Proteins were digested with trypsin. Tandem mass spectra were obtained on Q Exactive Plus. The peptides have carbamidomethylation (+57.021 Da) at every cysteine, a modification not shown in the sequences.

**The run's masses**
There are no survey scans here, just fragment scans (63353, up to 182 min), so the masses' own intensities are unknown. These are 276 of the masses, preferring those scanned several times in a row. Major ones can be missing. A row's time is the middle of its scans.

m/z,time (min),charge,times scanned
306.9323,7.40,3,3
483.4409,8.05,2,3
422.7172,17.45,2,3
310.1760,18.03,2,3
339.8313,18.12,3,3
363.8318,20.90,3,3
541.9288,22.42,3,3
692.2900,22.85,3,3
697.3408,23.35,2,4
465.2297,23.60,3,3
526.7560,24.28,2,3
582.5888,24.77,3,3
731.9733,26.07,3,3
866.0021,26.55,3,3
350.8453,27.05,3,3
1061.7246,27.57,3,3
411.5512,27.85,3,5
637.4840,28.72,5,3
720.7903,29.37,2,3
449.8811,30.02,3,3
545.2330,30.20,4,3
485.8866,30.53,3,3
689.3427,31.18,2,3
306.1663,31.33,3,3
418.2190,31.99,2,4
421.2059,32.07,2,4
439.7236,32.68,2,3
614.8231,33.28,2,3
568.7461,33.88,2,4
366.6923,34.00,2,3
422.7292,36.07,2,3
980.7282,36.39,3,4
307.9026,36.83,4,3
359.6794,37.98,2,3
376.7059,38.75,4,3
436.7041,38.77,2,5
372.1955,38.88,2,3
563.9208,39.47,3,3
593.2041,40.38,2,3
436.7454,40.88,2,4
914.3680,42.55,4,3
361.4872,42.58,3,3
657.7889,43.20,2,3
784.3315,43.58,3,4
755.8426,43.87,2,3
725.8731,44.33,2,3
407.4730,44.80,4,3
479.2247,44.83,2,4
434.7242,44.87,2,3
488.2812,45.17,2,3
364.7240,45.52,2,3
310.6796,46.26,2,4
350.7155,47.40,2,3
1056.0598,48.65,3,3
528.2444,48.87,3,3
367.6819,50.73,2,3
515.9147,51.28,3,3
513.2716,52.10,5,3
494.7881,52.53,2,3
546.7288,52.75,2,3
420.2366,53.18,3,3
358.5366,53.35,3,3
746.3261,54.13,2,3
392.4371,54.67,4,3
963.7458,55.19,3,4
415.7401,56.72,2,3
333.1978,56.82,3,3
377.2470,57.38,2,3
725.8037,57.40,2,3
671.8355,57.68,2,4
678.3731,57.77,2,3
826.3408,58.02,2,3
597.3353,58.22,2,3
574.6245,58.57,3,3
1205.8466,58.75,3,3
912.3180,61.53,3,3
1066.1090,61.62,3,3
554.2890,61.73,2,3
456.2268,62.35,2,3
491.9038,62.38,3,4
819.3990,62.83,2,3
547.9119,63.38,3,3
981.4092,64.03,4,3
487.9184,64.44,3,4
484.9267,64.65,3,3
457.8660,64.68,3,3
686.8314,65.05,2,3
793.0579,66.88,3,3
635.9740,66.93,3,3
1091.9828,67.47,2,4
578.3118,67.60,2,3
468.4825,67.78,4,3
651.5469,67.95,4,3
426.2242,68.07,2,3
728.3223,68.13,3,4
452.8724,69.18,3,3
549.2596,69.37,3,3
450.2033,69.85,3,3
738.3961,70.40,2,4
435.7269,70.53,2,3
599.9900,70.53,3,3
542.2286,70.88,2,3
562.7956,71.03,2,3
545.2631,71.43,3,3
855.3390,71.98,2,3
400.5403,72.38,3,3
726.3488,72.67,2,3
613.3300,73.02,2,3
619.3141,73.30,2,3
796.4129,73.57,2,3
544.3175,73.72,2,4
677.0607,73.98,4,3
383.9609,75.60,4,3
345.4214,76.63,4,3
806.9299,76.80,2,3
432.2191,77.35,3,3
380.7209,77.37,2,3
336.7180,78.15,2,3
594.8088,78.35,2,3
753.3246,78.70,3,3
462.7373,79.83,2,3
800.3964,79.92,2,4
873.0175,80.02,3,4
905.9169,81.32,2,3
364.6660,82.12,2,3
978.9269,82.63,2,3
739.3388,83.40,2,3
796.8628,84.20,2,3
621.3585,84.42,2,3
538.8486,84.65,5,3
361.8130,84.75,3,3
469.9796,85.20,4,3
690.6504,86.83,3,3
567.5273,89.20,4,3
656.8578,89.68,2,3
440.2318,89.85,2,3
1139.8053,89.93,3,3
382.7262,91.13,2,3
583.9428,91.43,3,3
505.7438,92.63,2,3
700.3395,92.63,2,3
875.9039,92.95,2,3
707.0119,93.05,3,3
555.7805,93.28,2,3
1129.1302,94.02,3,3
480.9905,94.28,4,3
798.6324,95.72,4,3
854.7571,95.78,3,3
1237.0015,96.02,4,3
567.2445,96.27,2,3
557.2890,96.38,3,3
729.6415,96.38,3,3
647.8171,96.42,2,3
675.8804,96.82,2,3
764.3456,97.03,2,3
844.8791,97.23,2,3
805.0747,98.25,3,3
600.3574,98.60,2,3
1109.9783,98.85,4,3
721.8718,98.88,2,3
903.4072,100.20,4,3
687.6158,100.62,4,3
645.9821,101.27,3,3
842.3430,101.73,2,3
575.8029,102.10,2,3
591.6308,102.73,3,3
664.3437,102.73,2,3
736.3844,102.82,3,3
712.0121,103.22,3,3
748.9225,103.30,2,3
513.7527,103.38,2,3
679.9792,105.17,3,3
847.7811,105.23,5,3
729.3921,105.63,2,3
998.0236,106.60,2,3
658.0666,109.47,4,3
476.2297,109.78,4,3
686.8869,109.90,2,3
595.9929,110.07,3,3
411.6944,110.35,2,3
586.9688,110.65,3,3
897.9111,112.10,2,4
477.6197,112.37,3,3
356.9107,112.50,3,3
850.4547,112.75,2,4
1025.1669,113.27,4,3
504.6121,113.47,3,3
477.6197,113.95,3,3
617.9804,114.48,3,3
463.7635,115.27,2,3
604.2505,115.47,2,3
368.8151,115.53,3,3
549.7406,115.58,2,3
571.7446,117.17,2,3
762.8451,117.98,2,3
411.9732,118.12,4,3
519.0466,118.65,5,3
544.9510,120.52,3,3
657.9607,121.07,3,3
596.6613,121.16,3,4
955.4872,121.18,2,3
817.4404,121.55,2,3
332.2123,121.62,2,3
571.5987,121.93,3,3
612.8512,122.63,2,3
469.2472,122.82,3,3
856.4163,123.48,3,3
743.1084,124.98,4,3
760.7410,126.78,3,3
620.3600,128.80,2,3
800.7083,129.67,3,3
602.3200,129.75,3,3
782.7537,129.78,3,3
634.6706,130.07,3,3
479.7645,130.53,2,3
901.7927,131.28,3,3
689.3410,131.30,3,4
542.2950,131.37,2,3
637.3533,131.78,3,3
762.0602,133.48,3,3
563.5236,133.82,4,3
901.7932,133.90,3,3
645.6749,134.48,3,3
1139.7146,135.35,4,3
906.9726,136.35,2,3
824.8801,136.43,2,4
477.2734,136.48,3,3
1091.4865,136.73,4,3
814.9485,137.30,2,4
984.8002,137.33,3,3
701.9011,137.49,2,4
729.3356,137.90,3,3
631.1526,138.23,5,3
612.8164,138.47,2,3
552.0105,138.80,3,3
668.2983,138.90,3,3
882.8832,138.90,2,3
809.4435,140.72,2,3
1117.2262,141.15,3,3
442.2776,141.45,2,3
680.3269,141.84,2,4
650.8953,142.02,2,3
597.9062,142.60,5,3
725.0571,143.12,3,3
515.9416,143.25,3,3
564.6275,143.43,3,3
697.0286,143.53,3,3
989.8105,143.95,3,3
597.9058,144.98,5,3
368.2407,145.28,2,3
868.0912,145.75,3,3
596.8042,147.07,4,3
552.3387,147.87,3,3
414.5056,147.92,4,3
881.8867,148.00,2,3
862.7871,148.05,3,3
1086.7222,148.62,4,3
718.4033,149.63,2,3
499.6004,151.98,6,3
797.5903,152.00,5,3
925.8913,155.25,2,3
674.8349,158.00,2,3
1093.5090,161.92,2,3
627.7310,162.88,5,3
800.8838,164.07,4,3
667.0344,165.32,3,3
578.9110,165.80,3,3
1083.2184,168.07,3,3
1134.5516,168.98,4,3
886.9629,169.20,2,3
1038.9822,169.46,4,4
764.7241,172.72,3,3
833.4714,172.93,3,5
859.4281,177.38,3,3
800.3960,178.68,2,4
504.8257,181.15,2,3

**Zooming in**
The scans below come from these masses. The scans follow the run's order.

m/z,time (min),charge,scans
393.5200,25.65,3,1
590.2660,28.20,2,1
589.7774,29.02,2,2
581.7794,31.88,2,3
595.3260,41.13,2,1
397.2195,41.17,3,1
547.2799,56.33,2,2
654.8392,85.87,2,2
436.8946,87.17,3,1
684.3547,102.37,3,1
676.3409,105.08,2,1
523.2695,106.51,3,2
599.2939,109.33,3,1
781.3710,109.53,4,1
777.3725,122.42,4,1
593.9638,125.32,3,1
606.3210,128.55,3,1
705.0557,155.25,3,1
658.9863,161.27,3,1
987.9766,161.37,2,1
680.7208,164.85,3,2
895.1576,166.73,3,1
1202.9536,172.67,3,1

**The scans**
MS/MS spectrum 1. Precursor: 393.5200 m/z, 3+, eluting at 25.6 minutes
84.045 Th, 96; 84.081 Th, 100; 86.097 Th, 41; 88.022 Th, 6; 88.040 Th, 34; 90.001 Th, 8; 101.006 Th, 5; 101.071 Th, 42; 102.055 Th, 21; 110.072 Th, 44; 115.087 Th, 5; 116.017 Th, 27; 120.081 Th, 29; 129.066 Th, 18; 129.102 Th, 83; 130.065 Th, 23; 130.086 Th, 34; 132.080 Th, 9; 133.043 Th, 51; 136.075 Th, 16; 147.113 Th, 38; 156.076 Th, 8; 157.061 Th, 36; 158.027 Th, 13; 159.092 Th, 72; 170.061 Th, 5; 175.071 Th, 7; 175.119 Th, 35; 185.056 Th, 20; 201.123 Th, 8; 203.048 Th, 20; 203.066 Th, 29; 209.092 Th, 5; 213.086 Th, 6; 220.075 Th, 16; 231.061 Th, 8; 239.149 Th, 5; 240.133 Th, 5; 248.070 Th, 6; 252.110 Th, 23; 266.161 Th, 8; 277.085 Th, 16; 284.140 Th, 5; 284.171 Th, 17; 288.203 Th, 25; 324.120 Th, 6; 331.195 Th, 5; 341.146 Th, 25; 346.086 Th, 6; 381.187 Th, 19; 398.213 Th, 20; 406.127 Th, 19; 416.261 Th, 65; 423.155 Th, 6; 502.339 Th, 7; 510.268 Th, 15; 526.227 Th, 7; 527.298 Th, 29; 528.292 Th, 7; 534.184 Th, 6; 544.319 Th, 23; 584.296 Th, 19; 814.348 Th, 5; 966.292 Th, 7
Best candidate: M(ox)EEQTQQIR - 99%
Fragment annotation: 84.05 -> immonium E-18, 416.26 -> y3, 101.07 -> immonium Q, 86.10 -> immonium L/I, 175.12 -> y1, 527.30 -> y4-17, 288.20 -> y2, 544.32 -> y4, 102.06 -> immonium E, 406.13 -> b3, 277.09 -> b2, 534.18 -> b4, 213.09 -> b2-64

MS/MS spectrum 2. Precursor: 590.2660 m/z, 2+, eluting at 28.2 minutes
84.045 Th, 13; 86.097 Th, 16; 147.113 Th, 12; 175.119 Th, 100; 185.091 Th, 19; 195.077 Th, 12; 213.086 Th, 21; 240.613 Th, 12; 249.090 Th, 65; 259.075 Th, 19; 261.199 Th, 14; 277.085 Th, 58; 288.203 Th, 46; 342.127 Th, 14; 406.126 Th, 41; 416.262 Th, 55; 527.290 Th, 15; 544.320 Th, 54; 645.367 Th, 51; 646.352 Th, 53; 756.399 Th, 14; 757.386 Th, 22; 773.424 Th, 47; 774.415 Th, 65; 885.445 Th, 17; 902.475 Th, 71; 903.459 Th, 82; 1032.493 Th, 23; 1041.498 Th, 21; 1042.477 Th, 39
Against scan 1, this peptide measures about 0.98 Da heavier. Recurring here: scan 1's b2, b3, y1, y2, y3 and y4.
Best candidate: M(ox)EEQ(deam)TQQIR - 70%; M(ox)EEQTQ(deam)QIR - 10%; other - 20%
The site of the modification is ambiguous.
Fragment annotation, taking the likeliest candidate: 175.12 -> y1, 903.46 -> y7, 774.42 -> y6, 249.09 -> a2, 277.09 -> b2, 416.26 -> y3, 544.32 -> y4, 645.37 -> y5, 288.20 -> y2, 406.13 -> b3, 1032.49 -> y8, 757.39 -> y6-17, 213.09 -> b2-64, 259.08 -> b2-18, 885.45 -> y7-18, 86.10 -> immonium L/I, 527.29 -> y4-17, 756.40 -> y6-18, 342.13 -> b3-64, 84.05 -> immonium E-18

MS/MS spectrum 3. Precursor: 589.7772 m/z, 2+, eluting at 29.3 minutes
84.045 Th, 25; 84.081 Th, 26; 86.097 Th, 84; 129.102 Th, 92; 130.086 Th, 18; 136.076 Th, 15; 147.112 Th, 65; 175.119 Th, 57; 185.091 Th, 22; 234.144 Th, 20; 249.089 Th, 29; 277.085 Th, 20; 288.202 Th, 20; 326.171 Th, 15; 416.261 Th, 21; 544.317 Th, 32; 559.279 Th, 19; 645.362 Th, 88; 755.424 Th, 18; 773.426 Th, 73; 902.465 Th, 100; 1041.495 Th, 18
Same neutral mass as scan 1, in a different charge state, but 4 min later. The peaks in common include scan 1's b2, y1, y2, y3 and y4.
Best candidate: M(ox)EEQTQQIR - 99%
Fragment annotation: 902.47 -> y7, 645.36 -> y5, 86.10 -> immonium L/I, 773.43 -> y6, 175.12 -> y1, 544.32 -> y4, 249.09 -> a2, 84.05 -> immonium E-18, 416.26 -> y3, 288.20 -> y2, 277.09 -> b2

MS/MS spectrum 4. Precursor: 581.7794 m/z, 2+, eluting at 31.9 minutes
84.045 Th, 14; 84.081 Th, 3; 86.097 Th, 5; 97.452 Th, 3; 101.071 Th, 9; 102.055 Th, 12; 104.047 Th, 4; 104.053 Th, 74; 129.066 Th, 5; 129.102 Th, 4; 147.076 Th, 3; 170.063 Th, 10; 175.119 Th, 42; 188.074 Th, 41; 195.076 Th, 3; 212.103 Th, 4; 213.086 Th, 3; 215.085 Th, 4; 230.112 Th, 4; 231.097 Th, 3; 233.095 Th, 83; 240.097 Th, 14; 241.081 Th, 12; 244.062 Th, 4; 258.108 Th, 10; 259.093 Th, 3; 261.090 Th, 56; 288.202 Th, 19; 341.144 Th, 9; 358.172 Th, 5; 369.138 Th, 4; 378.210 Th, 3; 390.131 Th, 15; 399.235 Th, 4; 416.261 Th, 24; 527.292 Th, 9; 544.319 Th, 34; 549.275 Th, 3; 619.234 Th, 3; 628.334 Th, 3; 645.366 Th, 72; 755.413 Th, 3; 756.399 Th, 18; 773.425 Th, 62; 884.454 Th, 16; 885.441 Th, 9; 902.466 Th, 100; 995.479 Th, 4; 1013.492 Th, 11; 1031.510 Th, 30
Against scan 1, this peptide measures about 15.99 Da lighter. The peaks in common include that scan's y1, y2, y3 and y4. Shifted by that mass: that scan's b2 to 261.09, b3 to 390.13.
Best candidate: MEEQTQQIR - 99%
Fragment annotation: 902.47 -> y7, 233.10 -> a2, 104.05 -> immonium M, 645.37 -> y5, 773.43 -> y6, 261.09 -> b2, 175.12 -> y1, 544.32 -> y4, 1031.51 -> y8, 416.26 -> y3, 288.20 -> y2, 756.40 -> y6-17, 884.45 -> y7-18, 390.13 -> b3, 84.05 -> immonium E-18, 240.10 -> int. EQ-18, 102.06 -> immonium E, 241.08 -> int. EE-18, 1013.49 -> y8-18, 258.11 -> int. EQ, 101.07 -> immonium Q, 885.44 -> y7-17, 527.29 -> y4-17, 86.10 -> immonium L/I, 358.17 -> int. QTQ, 230.11 -> int. QT, 399.24 -> y3-17, 212.10 -> int. QT-18, 628.33 -> y5-17, 259.09 -> int. EE, 755.41 -> y6-18, 231.10 -> int. EE-28, 619.23 -> b5, 378.21 -> y6-18^2+

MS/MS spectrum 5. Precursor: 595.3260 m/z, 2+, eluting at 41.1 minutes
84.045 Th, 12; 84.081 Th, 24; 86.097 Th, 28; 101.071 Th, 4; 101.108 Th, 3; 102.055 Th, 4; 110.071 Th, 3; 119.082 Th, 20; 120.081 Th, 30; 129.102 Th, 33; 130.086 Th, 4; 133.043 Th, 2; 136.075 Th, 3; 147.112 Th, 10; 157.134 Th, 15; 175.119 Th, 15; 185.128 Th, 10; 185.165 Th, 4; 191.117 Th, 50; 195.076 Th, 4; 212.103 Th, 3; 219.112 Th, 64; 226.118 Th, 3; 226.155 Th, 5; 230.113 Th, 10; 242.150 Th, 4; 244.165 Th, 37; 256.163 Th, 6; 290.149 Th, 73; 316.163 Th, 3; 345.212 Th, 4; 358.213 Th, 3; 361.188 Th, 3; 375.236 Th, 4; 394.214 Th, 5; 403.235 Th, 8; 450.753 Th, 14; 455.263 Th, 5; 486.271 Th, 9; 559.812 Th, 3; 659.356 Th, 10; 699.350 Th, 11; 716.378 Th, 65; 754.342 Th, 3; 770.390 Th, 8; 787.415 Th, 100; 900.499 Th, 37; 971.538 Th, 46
Best candidate: AFALAGNQNKR - 99%
Fragment annotation: 787.42 -> y7, 290.15 -> b3, 716.38 -> y6, 219.11 -> b2, 191.12 -> a2, 971.54 -> y9, 900.50 -> y8, 120.08 -> immonium F, 86.10 -> immonium L/I, 84.08 -> immonium K-17, 175.12 -> y1, 157.13 -> int. AL-28, 450.75 -> y8^2+, 84.05 -> immonium Q-17, 699.35 -> y6-17, 659.36 -> y5, 185.13 -> int. AL, 486.27 -> y9^2+, 770.39 -> y7-17, 403.24 -> b4, 256.16 -> int. ALA, 394.21 -> y7^2+, 375.24 -> a4, 242.15 -> int. LAG, 101.07 -> immonium Q, 101.11 -> immonium K

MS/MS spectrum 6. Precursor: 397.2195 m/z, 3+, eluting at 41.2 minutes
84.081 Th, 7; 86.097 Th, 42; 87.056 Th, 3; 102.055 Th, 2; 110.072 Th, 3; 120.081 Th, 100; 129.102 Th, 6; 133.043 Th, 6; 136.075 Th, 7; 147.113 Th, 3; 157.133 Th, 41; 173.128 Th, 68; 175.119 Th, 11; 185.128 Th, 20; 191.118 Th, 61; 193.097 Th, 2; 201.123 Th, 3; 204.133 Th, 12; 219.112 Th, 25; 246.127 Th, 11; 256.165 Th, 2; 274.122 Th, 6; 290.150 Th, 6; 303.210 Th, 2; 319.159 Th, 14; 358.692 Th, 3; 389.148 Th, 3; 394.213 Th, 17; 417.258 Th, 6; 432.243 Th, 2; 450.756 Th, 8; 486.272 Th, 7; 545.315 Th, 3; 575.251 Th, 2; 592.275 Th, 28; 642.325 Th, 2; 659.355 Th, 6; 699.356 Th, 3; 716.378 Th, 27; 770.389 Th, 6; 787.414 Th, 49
Same neutral mass as scan 5, in a different charge state and at about the same time. The peaks in common include scan 5's b3, y1, y5, y6, y7, y7^2+, y8^2+ and y9^2+.
Best candidate: AFALAGNQNKR - 99%
Fragment annotation: 120.08 -> immonium F, 191.12 -> a2, 787.41 -> y7, 86.10 -> immonium L/I, 157.13 -> int. AL-28, 716.38 -> y6, 219.11 -> b2, 185.13 -> int. AL, 394.21 -> y7^2+, 175.12 -> y1, 450.76 -> y8^2+, 486.27 -> y9^2+, 84.08 -> immonium K-17, 770.39 -> y7-17, 290.15 -> b3, 659.36 -> y5, 417.26 -> y3, 545.32 -> y4, 87.06 -> immonium N, 358.69 -> y6^2+, 699.36 -> y6-17, 642.33 -> y5-17, 256.17 -> int. ALA, 303.21 -> y2

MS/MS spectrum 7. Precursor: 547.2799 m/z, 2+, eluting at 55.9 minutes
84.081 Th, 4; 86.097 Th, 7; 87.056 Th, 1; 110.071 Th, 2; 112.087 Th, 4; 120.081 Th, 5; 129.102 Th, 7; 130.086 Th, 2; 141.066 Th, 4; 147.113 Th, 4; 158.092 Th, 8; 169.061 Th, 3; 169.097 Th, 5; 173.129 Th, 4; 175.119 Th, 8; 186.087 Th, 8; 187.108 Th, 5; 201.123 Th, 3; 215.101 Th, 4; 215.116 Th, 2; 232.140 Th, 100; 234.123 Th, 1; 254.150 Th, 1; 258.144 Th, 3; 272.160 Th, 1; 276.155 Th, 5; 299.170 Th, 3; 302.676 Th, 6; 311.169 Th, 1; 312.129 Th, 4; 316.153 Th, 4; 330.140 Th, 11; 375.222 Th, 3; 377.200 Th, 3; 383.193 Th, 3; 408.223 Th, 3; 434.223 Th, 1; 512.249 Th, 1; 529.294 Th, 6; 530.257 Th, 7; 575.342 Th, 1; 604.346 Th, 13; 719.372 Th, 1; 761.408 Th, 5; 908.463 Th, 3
Best candidate: ANFGETVVEK - 99%
Fragment annotation: 158.09 -> a2, 186.09 -> b2, 129.10 -> y1-18, 761.41 -> y7, 120.08 -> immonium F, 276.16 -> y2, 84.08 -> immonium K-17, 147.11 -> y1, 258.14 -> y2-18, 908.46 -> y8, 169.06 -> b2-17, 375.22 -> y3, 130.09 -> y1-17, 575.34 -> y5, 87.06 -> immonium N

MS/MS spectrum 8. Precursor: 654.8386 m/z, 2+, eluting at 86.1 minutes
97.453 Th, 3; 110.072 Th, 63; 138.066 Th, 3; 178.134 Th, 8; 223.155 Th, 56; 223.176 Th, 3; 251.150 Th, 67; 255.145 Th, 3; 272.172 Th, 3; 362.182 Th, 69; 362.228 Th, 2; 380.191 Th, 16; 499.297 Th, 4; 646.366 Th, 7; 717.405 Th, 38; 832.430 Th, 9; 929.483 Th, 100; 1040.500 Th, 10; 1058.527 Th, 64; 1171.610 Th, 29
Best candidate: HLEPDAFGGLPR - 99%
Fragment annotation: 929.48 -> y9, 362.18 -> b3-18, 251.15 -> b2, 1058.53 -> y10, 110.07 -> immonium H, 223.16 -> a2, 717.41 -> y7, 1171.61 -> y11, 380.19 -> b3, 832.43 -> y8, 646.37 -> y6, 499.30 -> y5, 272.17 -> y2, 255.15 -> y2-17

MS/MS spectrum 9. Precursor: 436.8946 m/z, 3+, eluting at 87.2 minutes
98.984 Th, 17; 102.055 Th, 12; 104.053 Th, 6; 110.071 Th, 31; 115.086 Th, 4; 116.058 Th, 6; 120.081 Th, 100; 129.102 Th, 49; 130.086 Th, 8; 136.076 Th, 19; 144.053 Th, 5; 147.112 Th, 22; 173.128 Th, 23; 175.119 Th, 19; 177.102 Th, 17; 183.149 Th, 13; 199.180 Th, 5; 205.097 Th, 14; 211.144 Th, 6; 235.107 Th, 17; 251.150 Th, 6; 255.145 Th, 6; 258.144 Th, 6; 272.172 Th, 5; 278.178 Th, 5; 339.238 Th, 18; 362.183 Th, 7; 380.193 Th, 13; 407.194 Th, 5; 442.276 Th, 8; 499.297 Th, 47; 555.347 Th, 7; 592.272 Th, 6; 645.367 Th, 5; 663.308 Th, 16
The same neutral mass as scan 8, in a different charge state. Recurring here: scan 8's b2, b3, y2 and y5.
Best candidate: HLEPDAFGGLPR - 99%
Fragment annotation: 120.08 -> immonium F, 499.30 -> y5, 110.07 -> immonium H, 175.12 -> y1, 177.10 -> int. FG-28, 663.31 -> b6, 205.10 -> int. FG, 380.19 -> b3, 183.15 -> int. LP-28, 102.06 -> immonium E, 442.28 -> y4, 362.18 -> b3-18, 211.14 -> int. LP, 255.15 -> y2-17, 592.27 -> b5, 251.15 -> b2, 272.17 -> y2

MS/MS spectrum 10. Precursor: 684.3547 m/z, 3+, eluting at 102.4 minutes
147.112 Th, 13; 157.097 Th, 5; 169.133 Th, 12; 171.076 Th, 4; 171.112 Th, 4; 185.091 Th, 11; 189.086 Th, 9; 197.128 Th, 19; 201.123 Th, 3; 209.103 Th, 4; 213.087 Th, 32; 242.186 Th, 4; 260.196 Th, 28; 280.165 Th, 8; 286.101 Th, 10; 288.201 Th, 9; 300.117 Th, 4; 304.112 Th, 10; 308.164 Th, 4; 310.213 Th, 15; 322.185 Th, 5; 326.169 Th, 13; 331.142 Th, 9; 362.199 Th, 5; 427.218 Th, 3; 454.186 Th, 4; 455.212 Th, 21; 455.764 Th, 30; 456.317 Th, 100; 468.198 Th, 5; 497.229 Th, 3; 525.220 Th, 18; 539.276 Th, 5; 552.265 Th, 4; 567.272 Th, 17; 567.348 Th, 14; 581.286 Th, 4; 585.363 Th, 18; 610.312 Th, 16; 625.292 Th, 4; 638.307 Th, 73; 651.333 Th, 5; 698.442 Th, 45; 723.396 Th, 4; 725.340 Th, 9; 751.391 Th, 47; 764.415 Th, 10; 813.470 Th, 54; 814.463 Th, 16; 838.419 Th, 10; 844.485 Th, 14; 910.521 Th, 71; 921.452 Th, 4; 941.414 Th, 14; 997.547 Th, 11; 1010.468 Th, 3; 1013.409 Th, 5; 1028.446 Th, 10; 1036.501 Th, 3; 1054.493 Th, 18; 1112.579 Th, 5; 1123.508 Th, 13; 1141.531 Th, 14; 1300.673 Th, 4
Best candidate: IGCVHAISTDSPDLEPVLK - 99%
Fragment annotation: 456.32 -> y4, 638.31 -> b6, 910.52 -> y8, 813.47 -> y7, 751.39 -> b7, 698.44 -> y6, 213.09 -> int. PD, 455.76 -> y8^2+, 260.20 -> y2, 455.21 -> int. PDLE, 197.13 -> int. PV, 1054.49 -> b10, 585.36 -> y5, 567.27 -> b5, 610.31 -> a6, 310.21 -> int. PVL, 567.35 -> y5-18, 1141.53 -> b11, 326.17 -> int. PDL, 147.11 -> y1, 1123.51 -> b11-18, 169.13 -> int. PV-28, 185.09 -> int. SP, 997.55 -> y9, 304.11 -> int. STD, 286.10 -> int. STD-18, 838.42 -> b8, 189.09 -> int. ST, 331.14 -> b3, 468.20 -> int. CVHA, 651.33 -> int. PDLEPV, 539.28 -> a5, 157.10 -> int. SP-28, 322.19 -> int. HAI, 1112.58 -> y10, 552.27 -> int. PDLEP, 209.10 -> int. HA, 300.12 -> int. DSP, 723.40 -> a7, 242.19 -> y2-18, 171.08 -> int. ST-18, 171.11 -> b2, 921.45 -> b9-18, 454.19 -> int. GCVH, 1300.67 -> y12, 201.12 -> int. IS

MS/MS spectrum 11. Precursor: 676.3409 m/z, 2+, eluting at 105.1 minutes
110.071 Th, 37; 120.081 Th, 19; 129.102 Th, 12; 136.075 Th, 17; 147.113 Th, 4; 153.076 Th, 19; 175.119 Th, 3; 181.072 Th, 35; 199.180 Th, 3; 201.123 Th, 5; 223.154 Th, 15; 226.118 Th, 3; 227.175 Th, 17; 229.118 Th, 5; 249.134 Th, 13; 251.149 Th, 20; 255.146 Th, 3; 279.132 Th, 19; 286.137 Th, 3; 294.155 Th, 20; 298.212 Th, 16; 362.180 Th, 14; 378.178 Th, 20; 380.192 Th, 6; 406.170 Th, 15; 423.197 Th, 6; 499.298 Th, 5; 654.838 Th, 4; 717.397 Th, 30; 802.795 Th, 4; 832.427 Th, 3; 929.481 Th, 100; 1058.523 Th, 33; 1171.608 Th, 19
Compared with scan 8, the neutral mass is about 43.00 Da heavier. The peaks in common include scan 8's y5, y7, y8, y9, y10 and y11. Shifted by that mass: scan 8's b2 to 294.16, b3 to 423.20.
Best candidate: (carb)-HLEPDAFGGLPR - 85%; other - 15%
Fragment annotation: 929.48 -> y9, 110.07 -> immonium H, 181.07 -> b1, 1058.52 -> y10, 717.40 -> y7, 294.16 -> b2, 120.08 -> immonium F, 1171.61 -> y11, 153.08 -> a1, 423.20 -> b3, 499.30 -> y5, 255.15 -> y2-17, 832.43 -> y8, 175.12 -> y1

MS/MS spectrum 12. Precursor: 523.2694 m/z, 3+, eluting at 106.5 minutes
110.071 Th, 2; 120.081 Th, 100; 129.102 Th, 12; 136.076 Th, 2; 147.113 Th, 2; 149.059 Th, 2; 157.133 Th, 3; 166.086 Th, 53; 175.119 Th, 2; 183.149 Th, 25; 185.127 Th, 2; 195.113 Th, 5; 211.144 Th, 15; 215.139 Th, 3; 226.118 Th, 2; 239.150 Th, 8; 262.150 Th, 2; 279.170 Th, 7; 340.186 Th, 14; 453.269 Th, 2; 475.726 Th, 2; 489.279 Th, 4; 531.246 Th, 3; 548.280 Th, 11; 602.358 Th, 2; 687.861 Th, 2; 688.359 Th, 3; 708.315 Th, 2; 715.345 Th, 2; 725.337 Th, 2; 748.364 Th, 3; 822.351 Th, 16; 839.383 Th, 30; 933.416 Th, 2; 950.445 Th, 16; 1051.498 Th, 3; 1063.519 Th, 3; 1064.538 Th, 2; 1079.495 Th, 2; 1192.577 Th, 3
Best candidate: VRYECNKPLELF - 99%
Fragment annotation: 120.08 -> b2-17^2+, 166.09 -> y1, 183.15 -> int. PL-28, 822.35 -> b6, 950.45 -> b7, 211.14 -> int. PL, 340.19 -> int. PLE, 548.28 -> b4, 239.15 -> b2-17, 279.17 -> y2, 531.25 -> b4-17, 136.08 -> immonium Y, 933.42 -> b7-17, 453.27 -> int. PLEL, 708.32 -> b5, 475.73 -> b7^2+

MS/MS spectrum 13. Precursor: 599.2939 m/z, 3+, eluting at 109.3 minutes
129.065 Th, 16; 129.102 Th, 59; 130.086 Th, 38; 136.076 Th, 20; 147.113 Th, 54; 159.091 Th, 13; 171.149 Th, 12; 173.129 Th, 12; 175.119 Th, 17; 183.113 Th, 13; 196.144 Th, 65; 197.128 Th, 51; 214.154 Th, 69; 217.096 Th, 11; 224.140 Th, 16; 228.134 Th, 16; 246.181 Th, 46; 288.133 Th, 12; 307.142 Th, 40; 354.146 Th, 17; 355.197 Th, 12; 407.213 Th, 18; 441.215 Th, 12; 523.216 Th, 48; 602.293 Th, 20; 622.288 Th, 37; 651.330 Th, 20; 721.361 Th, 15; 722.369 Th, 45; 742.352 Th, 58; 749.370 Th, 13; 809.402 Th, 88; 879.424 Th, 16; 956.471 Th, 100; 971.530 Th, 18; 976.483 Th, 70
Best candidate: AGM(ox)VLNFAPSAVVSECK - 98%
Fragment annotation: 976.48 -> y9, 129.10 -> y1-18, 147.11 -> y1, 523.22 -> y4, 307.14 -> y2, 130.09 -> y1-17, 622.29 -> y5, 602.29 -> b6, 129.07 -> b2, 879.42 -> y8, 721.36 -> y6, 749.37 -> b7, 355.20 -> int. PSAV

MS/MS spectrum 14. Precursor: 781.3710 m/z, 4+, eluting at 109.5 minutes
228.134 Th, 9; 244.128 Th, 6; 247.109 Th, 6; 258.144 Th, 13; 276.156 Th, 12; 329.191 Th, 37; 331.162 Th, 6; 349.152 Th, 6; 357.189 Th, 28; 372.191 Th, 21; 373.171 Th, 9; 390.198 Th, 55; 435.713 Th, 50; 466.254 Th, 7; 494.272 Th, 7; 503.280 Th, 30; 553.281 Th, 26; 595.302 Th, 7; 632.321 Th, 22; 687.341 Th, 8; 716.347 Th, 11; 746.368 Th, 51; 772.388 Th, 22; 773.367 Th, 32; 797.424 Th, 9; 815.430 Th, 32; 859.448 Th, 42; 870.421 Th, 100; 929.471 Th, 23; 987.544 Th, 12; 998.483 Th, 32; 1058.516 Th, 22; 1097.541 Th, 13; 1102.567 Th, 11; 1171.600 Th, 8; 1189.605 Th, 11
Best candidate: LGWVM(ox)TSADLNQDGHGDLVVGAPGYSHPGR - 90%
Fragment annotation: 870.42 -> y8, 435.71 -> y8^2+, 329.19 -> y3, 998.48 -> y10, 773.37 -> y7, 357.19 -> b3, 553.28 -> y5, 1097.54 -> y11, 716.35 -> y6, 228.13 -> int. LN, 466.25 -> y4, 247.11 -> int. VM(ox)

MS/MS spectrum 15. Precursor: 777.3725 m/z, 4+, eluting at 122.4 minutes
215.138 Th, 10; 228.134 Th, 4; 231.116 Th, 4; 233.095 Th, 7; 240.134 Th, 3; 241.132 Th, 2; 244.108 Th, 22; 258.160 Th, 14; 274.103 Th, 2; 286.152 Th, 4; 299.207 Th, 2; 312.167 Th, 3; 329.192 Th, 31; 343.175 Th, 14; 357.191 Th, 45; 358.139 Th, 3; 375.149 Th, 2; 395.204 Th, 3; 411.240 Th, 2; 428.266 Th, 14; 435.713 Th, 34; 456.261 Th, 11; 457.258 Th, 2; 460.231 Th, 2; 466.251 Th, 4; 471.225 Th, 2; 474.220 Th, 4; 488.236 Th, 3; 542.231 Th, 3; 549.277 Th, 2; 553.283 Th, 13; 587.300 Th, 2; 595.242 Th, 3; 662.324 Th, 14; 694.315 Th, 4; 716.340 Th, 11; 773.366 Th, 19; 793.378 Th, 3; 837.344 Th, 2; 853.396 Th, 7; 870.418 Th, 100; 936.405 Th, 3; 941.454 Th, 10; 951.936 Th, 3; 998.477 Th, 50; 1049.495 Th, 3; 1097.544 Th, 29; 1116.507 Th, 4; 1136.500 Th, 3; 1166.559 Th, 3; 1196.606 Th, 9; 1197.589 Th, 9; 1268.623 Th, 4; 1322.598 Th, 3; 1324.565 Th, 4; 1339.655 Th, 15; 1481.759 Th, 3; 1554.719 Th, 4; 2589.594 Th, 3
Relative to scan 14, the neutral mass is about 15.99 Da lighter. Recurring here: that scan's y4, y5, y6, y7, y8, y8^2+, y10 and y11.
Best candidate: LGWVMTSADLNQDGHGDLVVGAPGYSHPGR - 99%
Fragment annotation: 870.42 -> y8, 998.48 -> y10, 357.19 -> b3, 435.71 -> y8^2+, 329.19 -> y3, 1097.54 -> y11, 244.11 -> int. GW, 773.37 -> y7, 428.27 -> a4, 258.16 -> int. WV-28, 343.18 -> int. GWV, 553.28 -> y5, 456.26 -> b4, 716.34 -> y6, 941.45 -> y9, 1196.61 -> y12, 233.10 -> int. MT, 853.40 -> y8-17, 466.25 -> y4, 286.15 -> int. WV, 231.12 -> int. VM, 228.13 -> int. LN, 312.17 -> y3-17, 542.23 -> int. PGYSH, 1166.56 -> y23^2+, 274.10 -> int. SAD, 587.30 -> b5, 375.15 -> int. TSAD, 549.28 -> y11^2+

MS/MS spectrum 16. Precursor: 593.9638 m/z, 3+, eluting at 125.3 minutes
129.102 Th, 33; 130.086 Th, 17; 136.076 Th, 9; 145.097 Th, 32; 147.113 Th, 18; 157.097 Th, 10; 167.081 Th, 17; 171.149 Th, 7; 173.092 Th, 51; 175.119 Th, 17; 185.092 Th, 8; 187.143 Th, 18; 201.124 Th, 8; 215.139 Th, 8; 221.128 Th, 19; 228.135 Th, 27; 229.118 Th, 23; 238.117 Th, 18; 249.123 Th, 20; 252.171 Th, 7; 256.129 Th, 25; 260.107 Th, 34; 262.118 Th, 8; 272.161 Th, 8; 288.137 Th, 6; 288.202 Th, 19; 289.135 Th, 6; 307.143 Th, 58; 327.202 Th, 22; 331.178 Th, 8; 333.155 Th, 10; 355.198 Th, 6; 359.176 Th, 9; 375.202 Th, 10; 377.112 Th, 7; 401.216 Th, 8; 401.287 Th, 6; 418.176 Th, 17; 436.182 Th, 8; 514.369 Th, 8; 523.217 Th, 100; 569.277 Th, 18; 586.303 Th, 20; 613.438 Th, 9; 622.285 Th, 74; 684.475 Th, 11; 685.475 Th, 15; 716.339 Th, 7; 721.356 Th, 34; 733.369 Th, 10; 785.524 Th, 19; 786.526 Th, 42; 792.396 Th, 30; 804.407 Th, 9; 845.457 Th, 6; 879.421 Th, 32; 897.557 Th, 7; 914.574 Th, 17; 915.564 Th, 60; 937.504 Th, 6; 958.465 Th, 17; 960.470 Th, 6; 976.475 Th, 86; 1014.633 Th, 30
Relative to scan 13, the neutral mass is about 15.99 Da lighter. Shared peaks include that scan's y1, y2, y4, y5, y6, y8 and y9. Shifted by that mass: scan 13's b6 to 586.30, b7 to 733.37.
Best candidate: AGMVLNFAPSAVVSECK - 99%
Fragment annotation: 523.22 -> y4, 976.48 -> y9, 622.29 -> y5, 307.14 -> y2, 721.36 -> y6, 260.11 -> b3, 129.10 -> y1-18, 879.42 -> y8, 792.40 -> y7, 228.14 -> int. LN, 256.13 -> int. APS, 327.20 -> int. VLN, 586.30 -> b6, 147.11 -> y1, 238.12 -> int. APS-18, 569.28 -> b6-17, 130.09 -> y1-17, 418.18 -> y3-18, 958.47 -> y9-18, 167.08 -> int. PS-18, 733.37 -> b7, 157.10 -> int. PS-28, 375.20 -> int. LNF, 333.16 -> int. NFA, 804.41 -> b8, 359.18 -> b4, 185.09 -> int. PS, 331.18 -> a4, 262.12 -> int. NF, 436.18 -> y3, 377.11 -> int. SEC, 716.34 -> b7-17, 355.20 -> int. PSAV, 288.14 -> int. GMV, 289.14 -> y2-18

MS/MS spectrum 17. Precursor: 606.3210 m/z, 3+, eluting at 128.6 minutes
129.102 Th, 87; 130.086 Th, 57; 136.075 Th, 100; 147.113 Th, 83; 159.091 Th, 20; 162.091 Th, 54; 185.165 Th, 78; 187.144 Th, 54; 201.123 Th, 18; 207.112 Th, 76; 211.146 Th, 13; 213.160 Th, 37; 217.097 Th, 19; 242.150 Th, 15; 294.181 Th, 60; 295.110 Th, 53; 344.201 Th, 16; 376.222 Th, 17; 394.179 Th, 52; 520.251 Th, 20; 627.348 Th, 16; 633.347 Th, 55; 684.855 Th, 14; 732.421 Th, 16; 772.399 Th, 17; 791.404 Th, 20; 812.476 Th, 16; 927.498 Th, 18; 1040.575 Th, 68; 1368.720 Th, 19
Best candidate: FSTLDNVIDKNYIFK - 99%
Fragment annotation: 136.08 -> immonium Y, 129.10 -> y1-18, 147.11 -> y1, 185.17 -> int. VI-28, 207.11 -> a2, 1040.58 -> y8, 294.18 -> y2, 130.09 -> y1-17, 213.16 -> int. VI, 217.10 -> b2-18, 1368.72 -> y11, 927.50 -> y7, 627.35 -> y10^2+, 812.48 -> y6, 684.86 -> y11^2+

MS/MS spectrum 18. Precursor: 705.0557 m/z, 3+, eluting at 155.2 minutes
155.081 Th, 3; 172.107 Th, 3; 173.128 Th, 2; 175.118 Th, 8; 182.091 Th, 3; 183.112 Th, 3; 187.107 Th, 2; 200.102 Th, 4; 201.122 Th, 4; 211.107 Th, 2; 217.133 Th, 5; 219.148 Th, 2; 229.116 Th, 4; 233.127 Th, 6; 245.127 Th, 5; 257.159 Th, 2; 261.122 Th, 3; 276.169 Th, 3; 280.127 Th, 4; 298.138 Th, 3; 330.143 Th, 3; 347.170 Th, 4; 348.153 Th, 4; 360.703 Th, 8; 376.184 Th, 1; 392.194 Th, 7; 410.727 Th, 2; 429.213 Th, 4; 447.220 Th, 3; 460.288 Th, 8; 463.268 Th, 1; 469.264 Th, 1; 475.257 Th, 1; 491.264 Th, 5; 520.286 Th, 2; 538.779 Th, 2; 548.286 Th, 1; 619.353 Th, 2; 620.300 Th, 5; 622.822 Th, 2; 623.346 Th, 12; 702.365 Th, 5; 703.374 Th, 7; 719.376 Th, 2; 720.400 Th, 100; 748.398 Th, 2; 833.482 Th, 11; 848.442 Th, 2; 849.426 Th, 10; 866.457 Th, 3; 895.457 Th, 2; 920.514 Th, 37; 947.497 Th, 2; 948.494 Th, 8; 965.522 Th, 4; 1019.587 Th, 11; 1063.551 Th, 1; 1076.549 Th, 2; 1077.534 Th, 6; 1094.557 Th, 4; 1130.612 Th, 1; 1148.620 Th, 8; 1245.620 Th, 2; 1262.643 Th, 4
Best candidate: QAFKPFFVEVSLPYSVVR - 99%
Fragment annotation: 720.40 -> y6, 920.51 -> y8, 623.35 -> y5, 833.48 -> y7, 1019.59 -> y9, 849.43 -> b7-17, 460.29 -> y4, 1148.62 -> y10, 948.49 -> b8-17, 175.12 -> y1, 360.70 -> y6^2+, 703.37 -> y6-17, 392.19 -> int. PFF, 233.13 -> int. PY-28, 1077.53 -> b9-17, 702.37 -> b6-17, 620.30 -> int. PFFVE, 245.13 -> int. PF, 491.26 -> int. PFFV, 217.13 -> int. PF-28, 348.15 -> int. PYS, 201.12 -> int. SL, 229.12 -> int. VE, 1094.56 -> b9, 347.17 -> b3, 965.52 -> b8, 200.10 -> b2, 1262.64 -> b11-18, 172.11 -> a2, 866.46 -> b7, 261.12 -> int. PY, 183.11 -> int. SL-18, 276.17 -> int. FK, 447.22 -> int. PYSV, 330.14 -> b3-17, 182.09 -> b2-18, 538.78 -> b9-18^2+, 1076.55 -> b9-18, 520.29 -> int. FKPF, 719.38 -> b6, 173.13 -> int. SL-28, 257.16 -> y2-17, 187.11 -> int. VS, 947.50 -> b8-18, 848.44 -> b7-18, 211.11 -> int. VE-18, 475.26 -> b4, 376.18 -> int. FVE, 1130.61 -> y10-18

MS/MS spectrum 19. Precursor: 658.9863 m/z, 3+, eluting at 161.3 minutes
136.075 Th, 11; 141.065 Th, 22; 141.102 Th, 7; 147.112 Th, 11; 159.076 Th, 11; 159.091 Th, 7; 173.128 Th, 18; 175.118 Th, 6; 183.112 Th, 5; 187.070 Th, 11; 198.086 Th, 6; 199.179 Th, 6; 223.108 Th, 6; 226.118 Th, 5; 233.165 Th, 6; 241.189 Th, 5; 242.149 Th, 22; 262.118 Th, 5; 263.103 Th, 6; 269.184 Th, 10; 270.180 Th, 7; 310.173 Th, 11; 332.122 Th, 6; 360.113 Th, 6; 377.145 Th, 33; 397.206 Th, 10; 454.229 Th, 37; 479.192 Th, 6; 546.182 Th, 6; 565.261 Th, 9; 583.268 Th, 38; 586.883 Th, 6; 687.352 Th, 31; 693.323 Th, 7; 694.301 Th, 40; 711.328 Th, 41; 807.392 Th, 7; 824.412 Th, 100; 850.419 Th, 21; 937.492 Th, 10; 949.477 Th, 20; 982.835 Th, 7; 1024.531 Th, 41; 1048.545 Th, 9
Best candidate: GEFNDFLQSILQEGSYK - 99%
Fragment annotation: 824.41 -> y7, 1024.53 -> y9, 711.33 -> y6, 694.30 -> y6-17, 583.27 -> y5, 454.23 -> y4, 377.15 -> int. FND, 242.15 -> int. LQ, 136.08 -> immonium Y, 147.11 -> y1, 187.07 -> b2, 159.08 -> a2, 310.17 -> y2, 937.49 -> y8, 397.21 -> y3, 565.26 -> y5-18, 807.39 -> y7-17, 263.10 -> int. DF, 546.18 -> b5-17, 262.12 -> int. FN

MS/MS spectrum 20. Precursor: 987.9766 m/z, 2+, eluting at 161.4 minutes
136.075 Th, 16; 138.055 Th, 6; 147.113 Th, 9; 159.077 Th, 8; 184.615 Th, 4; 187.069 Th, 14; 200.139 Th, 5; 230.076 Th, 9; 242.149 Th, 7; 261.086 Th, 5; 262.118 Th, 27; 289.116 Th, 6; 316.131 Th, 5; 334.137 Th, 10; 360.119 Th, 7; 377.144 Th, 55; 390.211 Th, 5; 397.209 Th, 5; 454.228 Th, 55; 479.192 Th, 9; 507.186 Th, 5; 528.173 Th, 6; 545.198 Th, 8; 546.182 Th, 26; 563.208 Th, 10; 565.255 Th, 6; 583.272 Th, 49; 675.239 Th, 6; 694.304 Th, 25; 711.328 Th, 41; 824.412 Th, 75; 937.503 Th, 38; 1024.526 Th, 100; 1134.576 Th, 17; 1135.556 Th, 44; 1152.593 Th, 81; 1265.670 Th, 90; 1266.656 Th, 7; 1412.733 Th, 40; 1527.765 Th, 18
The same neutral mass as scan 19, in a different charge state and at about the same time. Shared peaks include scan 19's y1, y3, y4, y5, y6, y7, y8 and y9.
Best candidate: GEFNDFLQSILQEGSYK - 99%
Fragment annotation: 1024.53 -> y9, 1265.67 -> y11, 1152.59 -> y10, 824.41 -> y7, 454.23 -> y4, 377.14 -> int. FND, 583.27 -> y5, 1135.56 -> y10-17, 711.33 -> y6, 1412.73 -> y12, 937.50 -> y8, 262.12 -> int. FN, 546.18 -> b5-17, 694.30 -> y6-17, 1527.77 -> y13, 1134.58 -> y10-18, 136.08 -> immonium Y, 187.07 -> b2, 563.21 -> b5, 334.14 -> b3, 230.08 -> int. ND, 147.11 -> y1, 545.20 -> b5-18, 159.08 -> a2, 242.15 -> int. LQ, 565.26 -> y5-18, 397.21 -> y3, 316.13 -> b3-18

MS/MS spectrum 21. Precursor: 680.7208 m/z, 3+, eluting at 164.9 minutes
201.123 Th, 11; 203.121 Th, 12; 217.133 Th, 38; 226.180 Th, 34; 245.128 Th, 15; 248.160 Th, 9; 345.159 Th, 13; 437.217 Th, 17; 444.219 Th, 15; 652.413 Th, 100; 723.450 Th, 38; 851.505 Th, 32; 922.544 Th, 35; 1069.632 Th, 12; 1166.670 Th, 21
Best candidate: MVNVFLGIPFAQAPLGPLR - 90%
Fragment annotation: 652.41 -> y6, 217.13 -> int. PF-28, 723.45 -> y7, 922.54 -> y9, 851.51 -> y8, 1166.67 -> y11, 444.22 -> b4, 245.13 -> int. PF, 345.16 -> b3, 203.12 -> a2, 1069.63 -> y10

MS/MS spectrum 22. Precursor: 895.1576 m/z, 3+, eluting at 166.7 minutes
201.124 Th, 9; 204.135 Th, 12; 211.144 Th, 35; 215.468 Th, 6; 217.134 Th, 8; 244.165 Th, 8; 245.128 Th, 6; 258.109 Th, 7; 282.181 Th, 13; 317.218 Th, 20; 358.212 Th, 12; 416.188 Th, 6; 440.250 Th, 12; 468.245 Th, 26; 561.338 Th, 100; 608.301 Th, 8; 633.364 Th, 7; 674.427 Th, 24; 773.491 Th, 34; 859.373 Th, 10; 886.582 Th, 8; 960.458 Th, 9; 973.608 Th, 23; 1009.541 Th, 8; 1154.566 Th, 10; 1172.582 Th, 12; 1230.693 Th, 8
Best candidate: LSSNGN(deam)GIDLTVPLAGEASLVLPFIGK - 45%; LSSN(deam)GNGIDLTVPLAGEASLVLPFIGK - 45%
Fragment annotation, taking the likeliest candidate: 561.34 -> y5, 211.14 -> int. PL, 773.49 -> y7, 468.25 -> int. PLAGE, 674.43 -> y6, 973.61 -> y9, 317.22 -> y3, 282.18 -> int. PLA, 358.21 -> int. LPF, 1172.58 -> b12, 204.14 -> y2, 859.37 -> b9, 1154.57 -> b12-18, 201.12 -> b2, 1230.69 -> y12, 886.58 -> y8, 217.13 -> int. PF-28, 258.11 -> int. AGE, 245.13 -> int. PF

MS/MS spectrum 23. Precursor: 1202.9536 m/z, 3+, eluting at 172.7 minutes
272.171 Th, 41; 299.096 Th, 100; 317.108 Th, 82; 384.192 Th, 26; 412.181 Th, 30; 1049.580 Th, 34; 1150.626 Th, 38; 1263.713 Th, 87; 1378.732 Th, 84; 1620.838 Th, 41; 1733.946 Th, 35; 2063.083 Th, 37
Best candidate: DNSISSIEEQSLAGLSELLELDLTANQLTHLPR - 90%
Fragment annotation: 299.10 -> b3-18, 1263.71 -> y11, 1378.73 -> y12, 317.11 -> b3, 272.17 -> y2, 1150.63 -> y10, 1733.95 -> y15, 1049.58 -> y9, 412.18 -> b4-18

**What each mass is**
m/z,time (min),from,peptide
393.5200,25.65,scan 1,M(ox)EEQTQQIR
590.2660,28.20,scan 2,M(ox)EEQ(deam)TQQIR (uncertain)
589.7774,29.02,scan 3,M(ox)EEQTQQIR
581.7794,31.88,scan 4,MEEQTQQIR
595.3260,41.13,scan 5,AFALAGNQNKR
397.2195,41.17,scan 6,AFALAGNQNKR
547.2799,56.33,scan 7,ANFGETVVEK
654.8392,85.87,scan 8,HLEPDAFGGLPR
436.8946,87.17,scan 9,HLEPDAFGGLPR
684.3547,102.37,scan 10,IGCVHAISTDSPDLEPVLK
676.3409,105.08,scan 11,(carb)-HLEPDAFGGLPR
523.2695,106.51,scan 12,VRYECNKPLELF
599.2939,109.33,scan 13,AGM(ox)VLNFAPSAVVSECK
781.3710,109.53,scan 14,LGWVM(ox)TSADLNQDGHGDLVVGAPGYSHPGR
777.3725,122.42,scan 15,LGWVMTSADLNQDGHGDLVVGAPGYSHPGR
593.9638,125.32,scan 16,AGMVLNFAPSAVVSECK
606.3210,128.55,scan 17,FSTLDNVIDKNYIFK
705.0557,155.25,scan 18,QAFKPFFVEVSLPYSVVR
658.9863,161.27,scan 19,GEFNDFLQSILQEGSYK
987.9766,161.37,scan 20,GEFNDFLQSILQEGSYK
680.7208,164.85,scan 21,MVNVFLGIPFAQAPLGPLR
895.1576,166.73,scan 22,LSSNGN(deam)GIDLTVPLAGEASLVLPFIGK (uncertain)
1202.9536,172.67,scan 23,DNSISSIEEQSLAGLSELLELDLTANQLTHLPR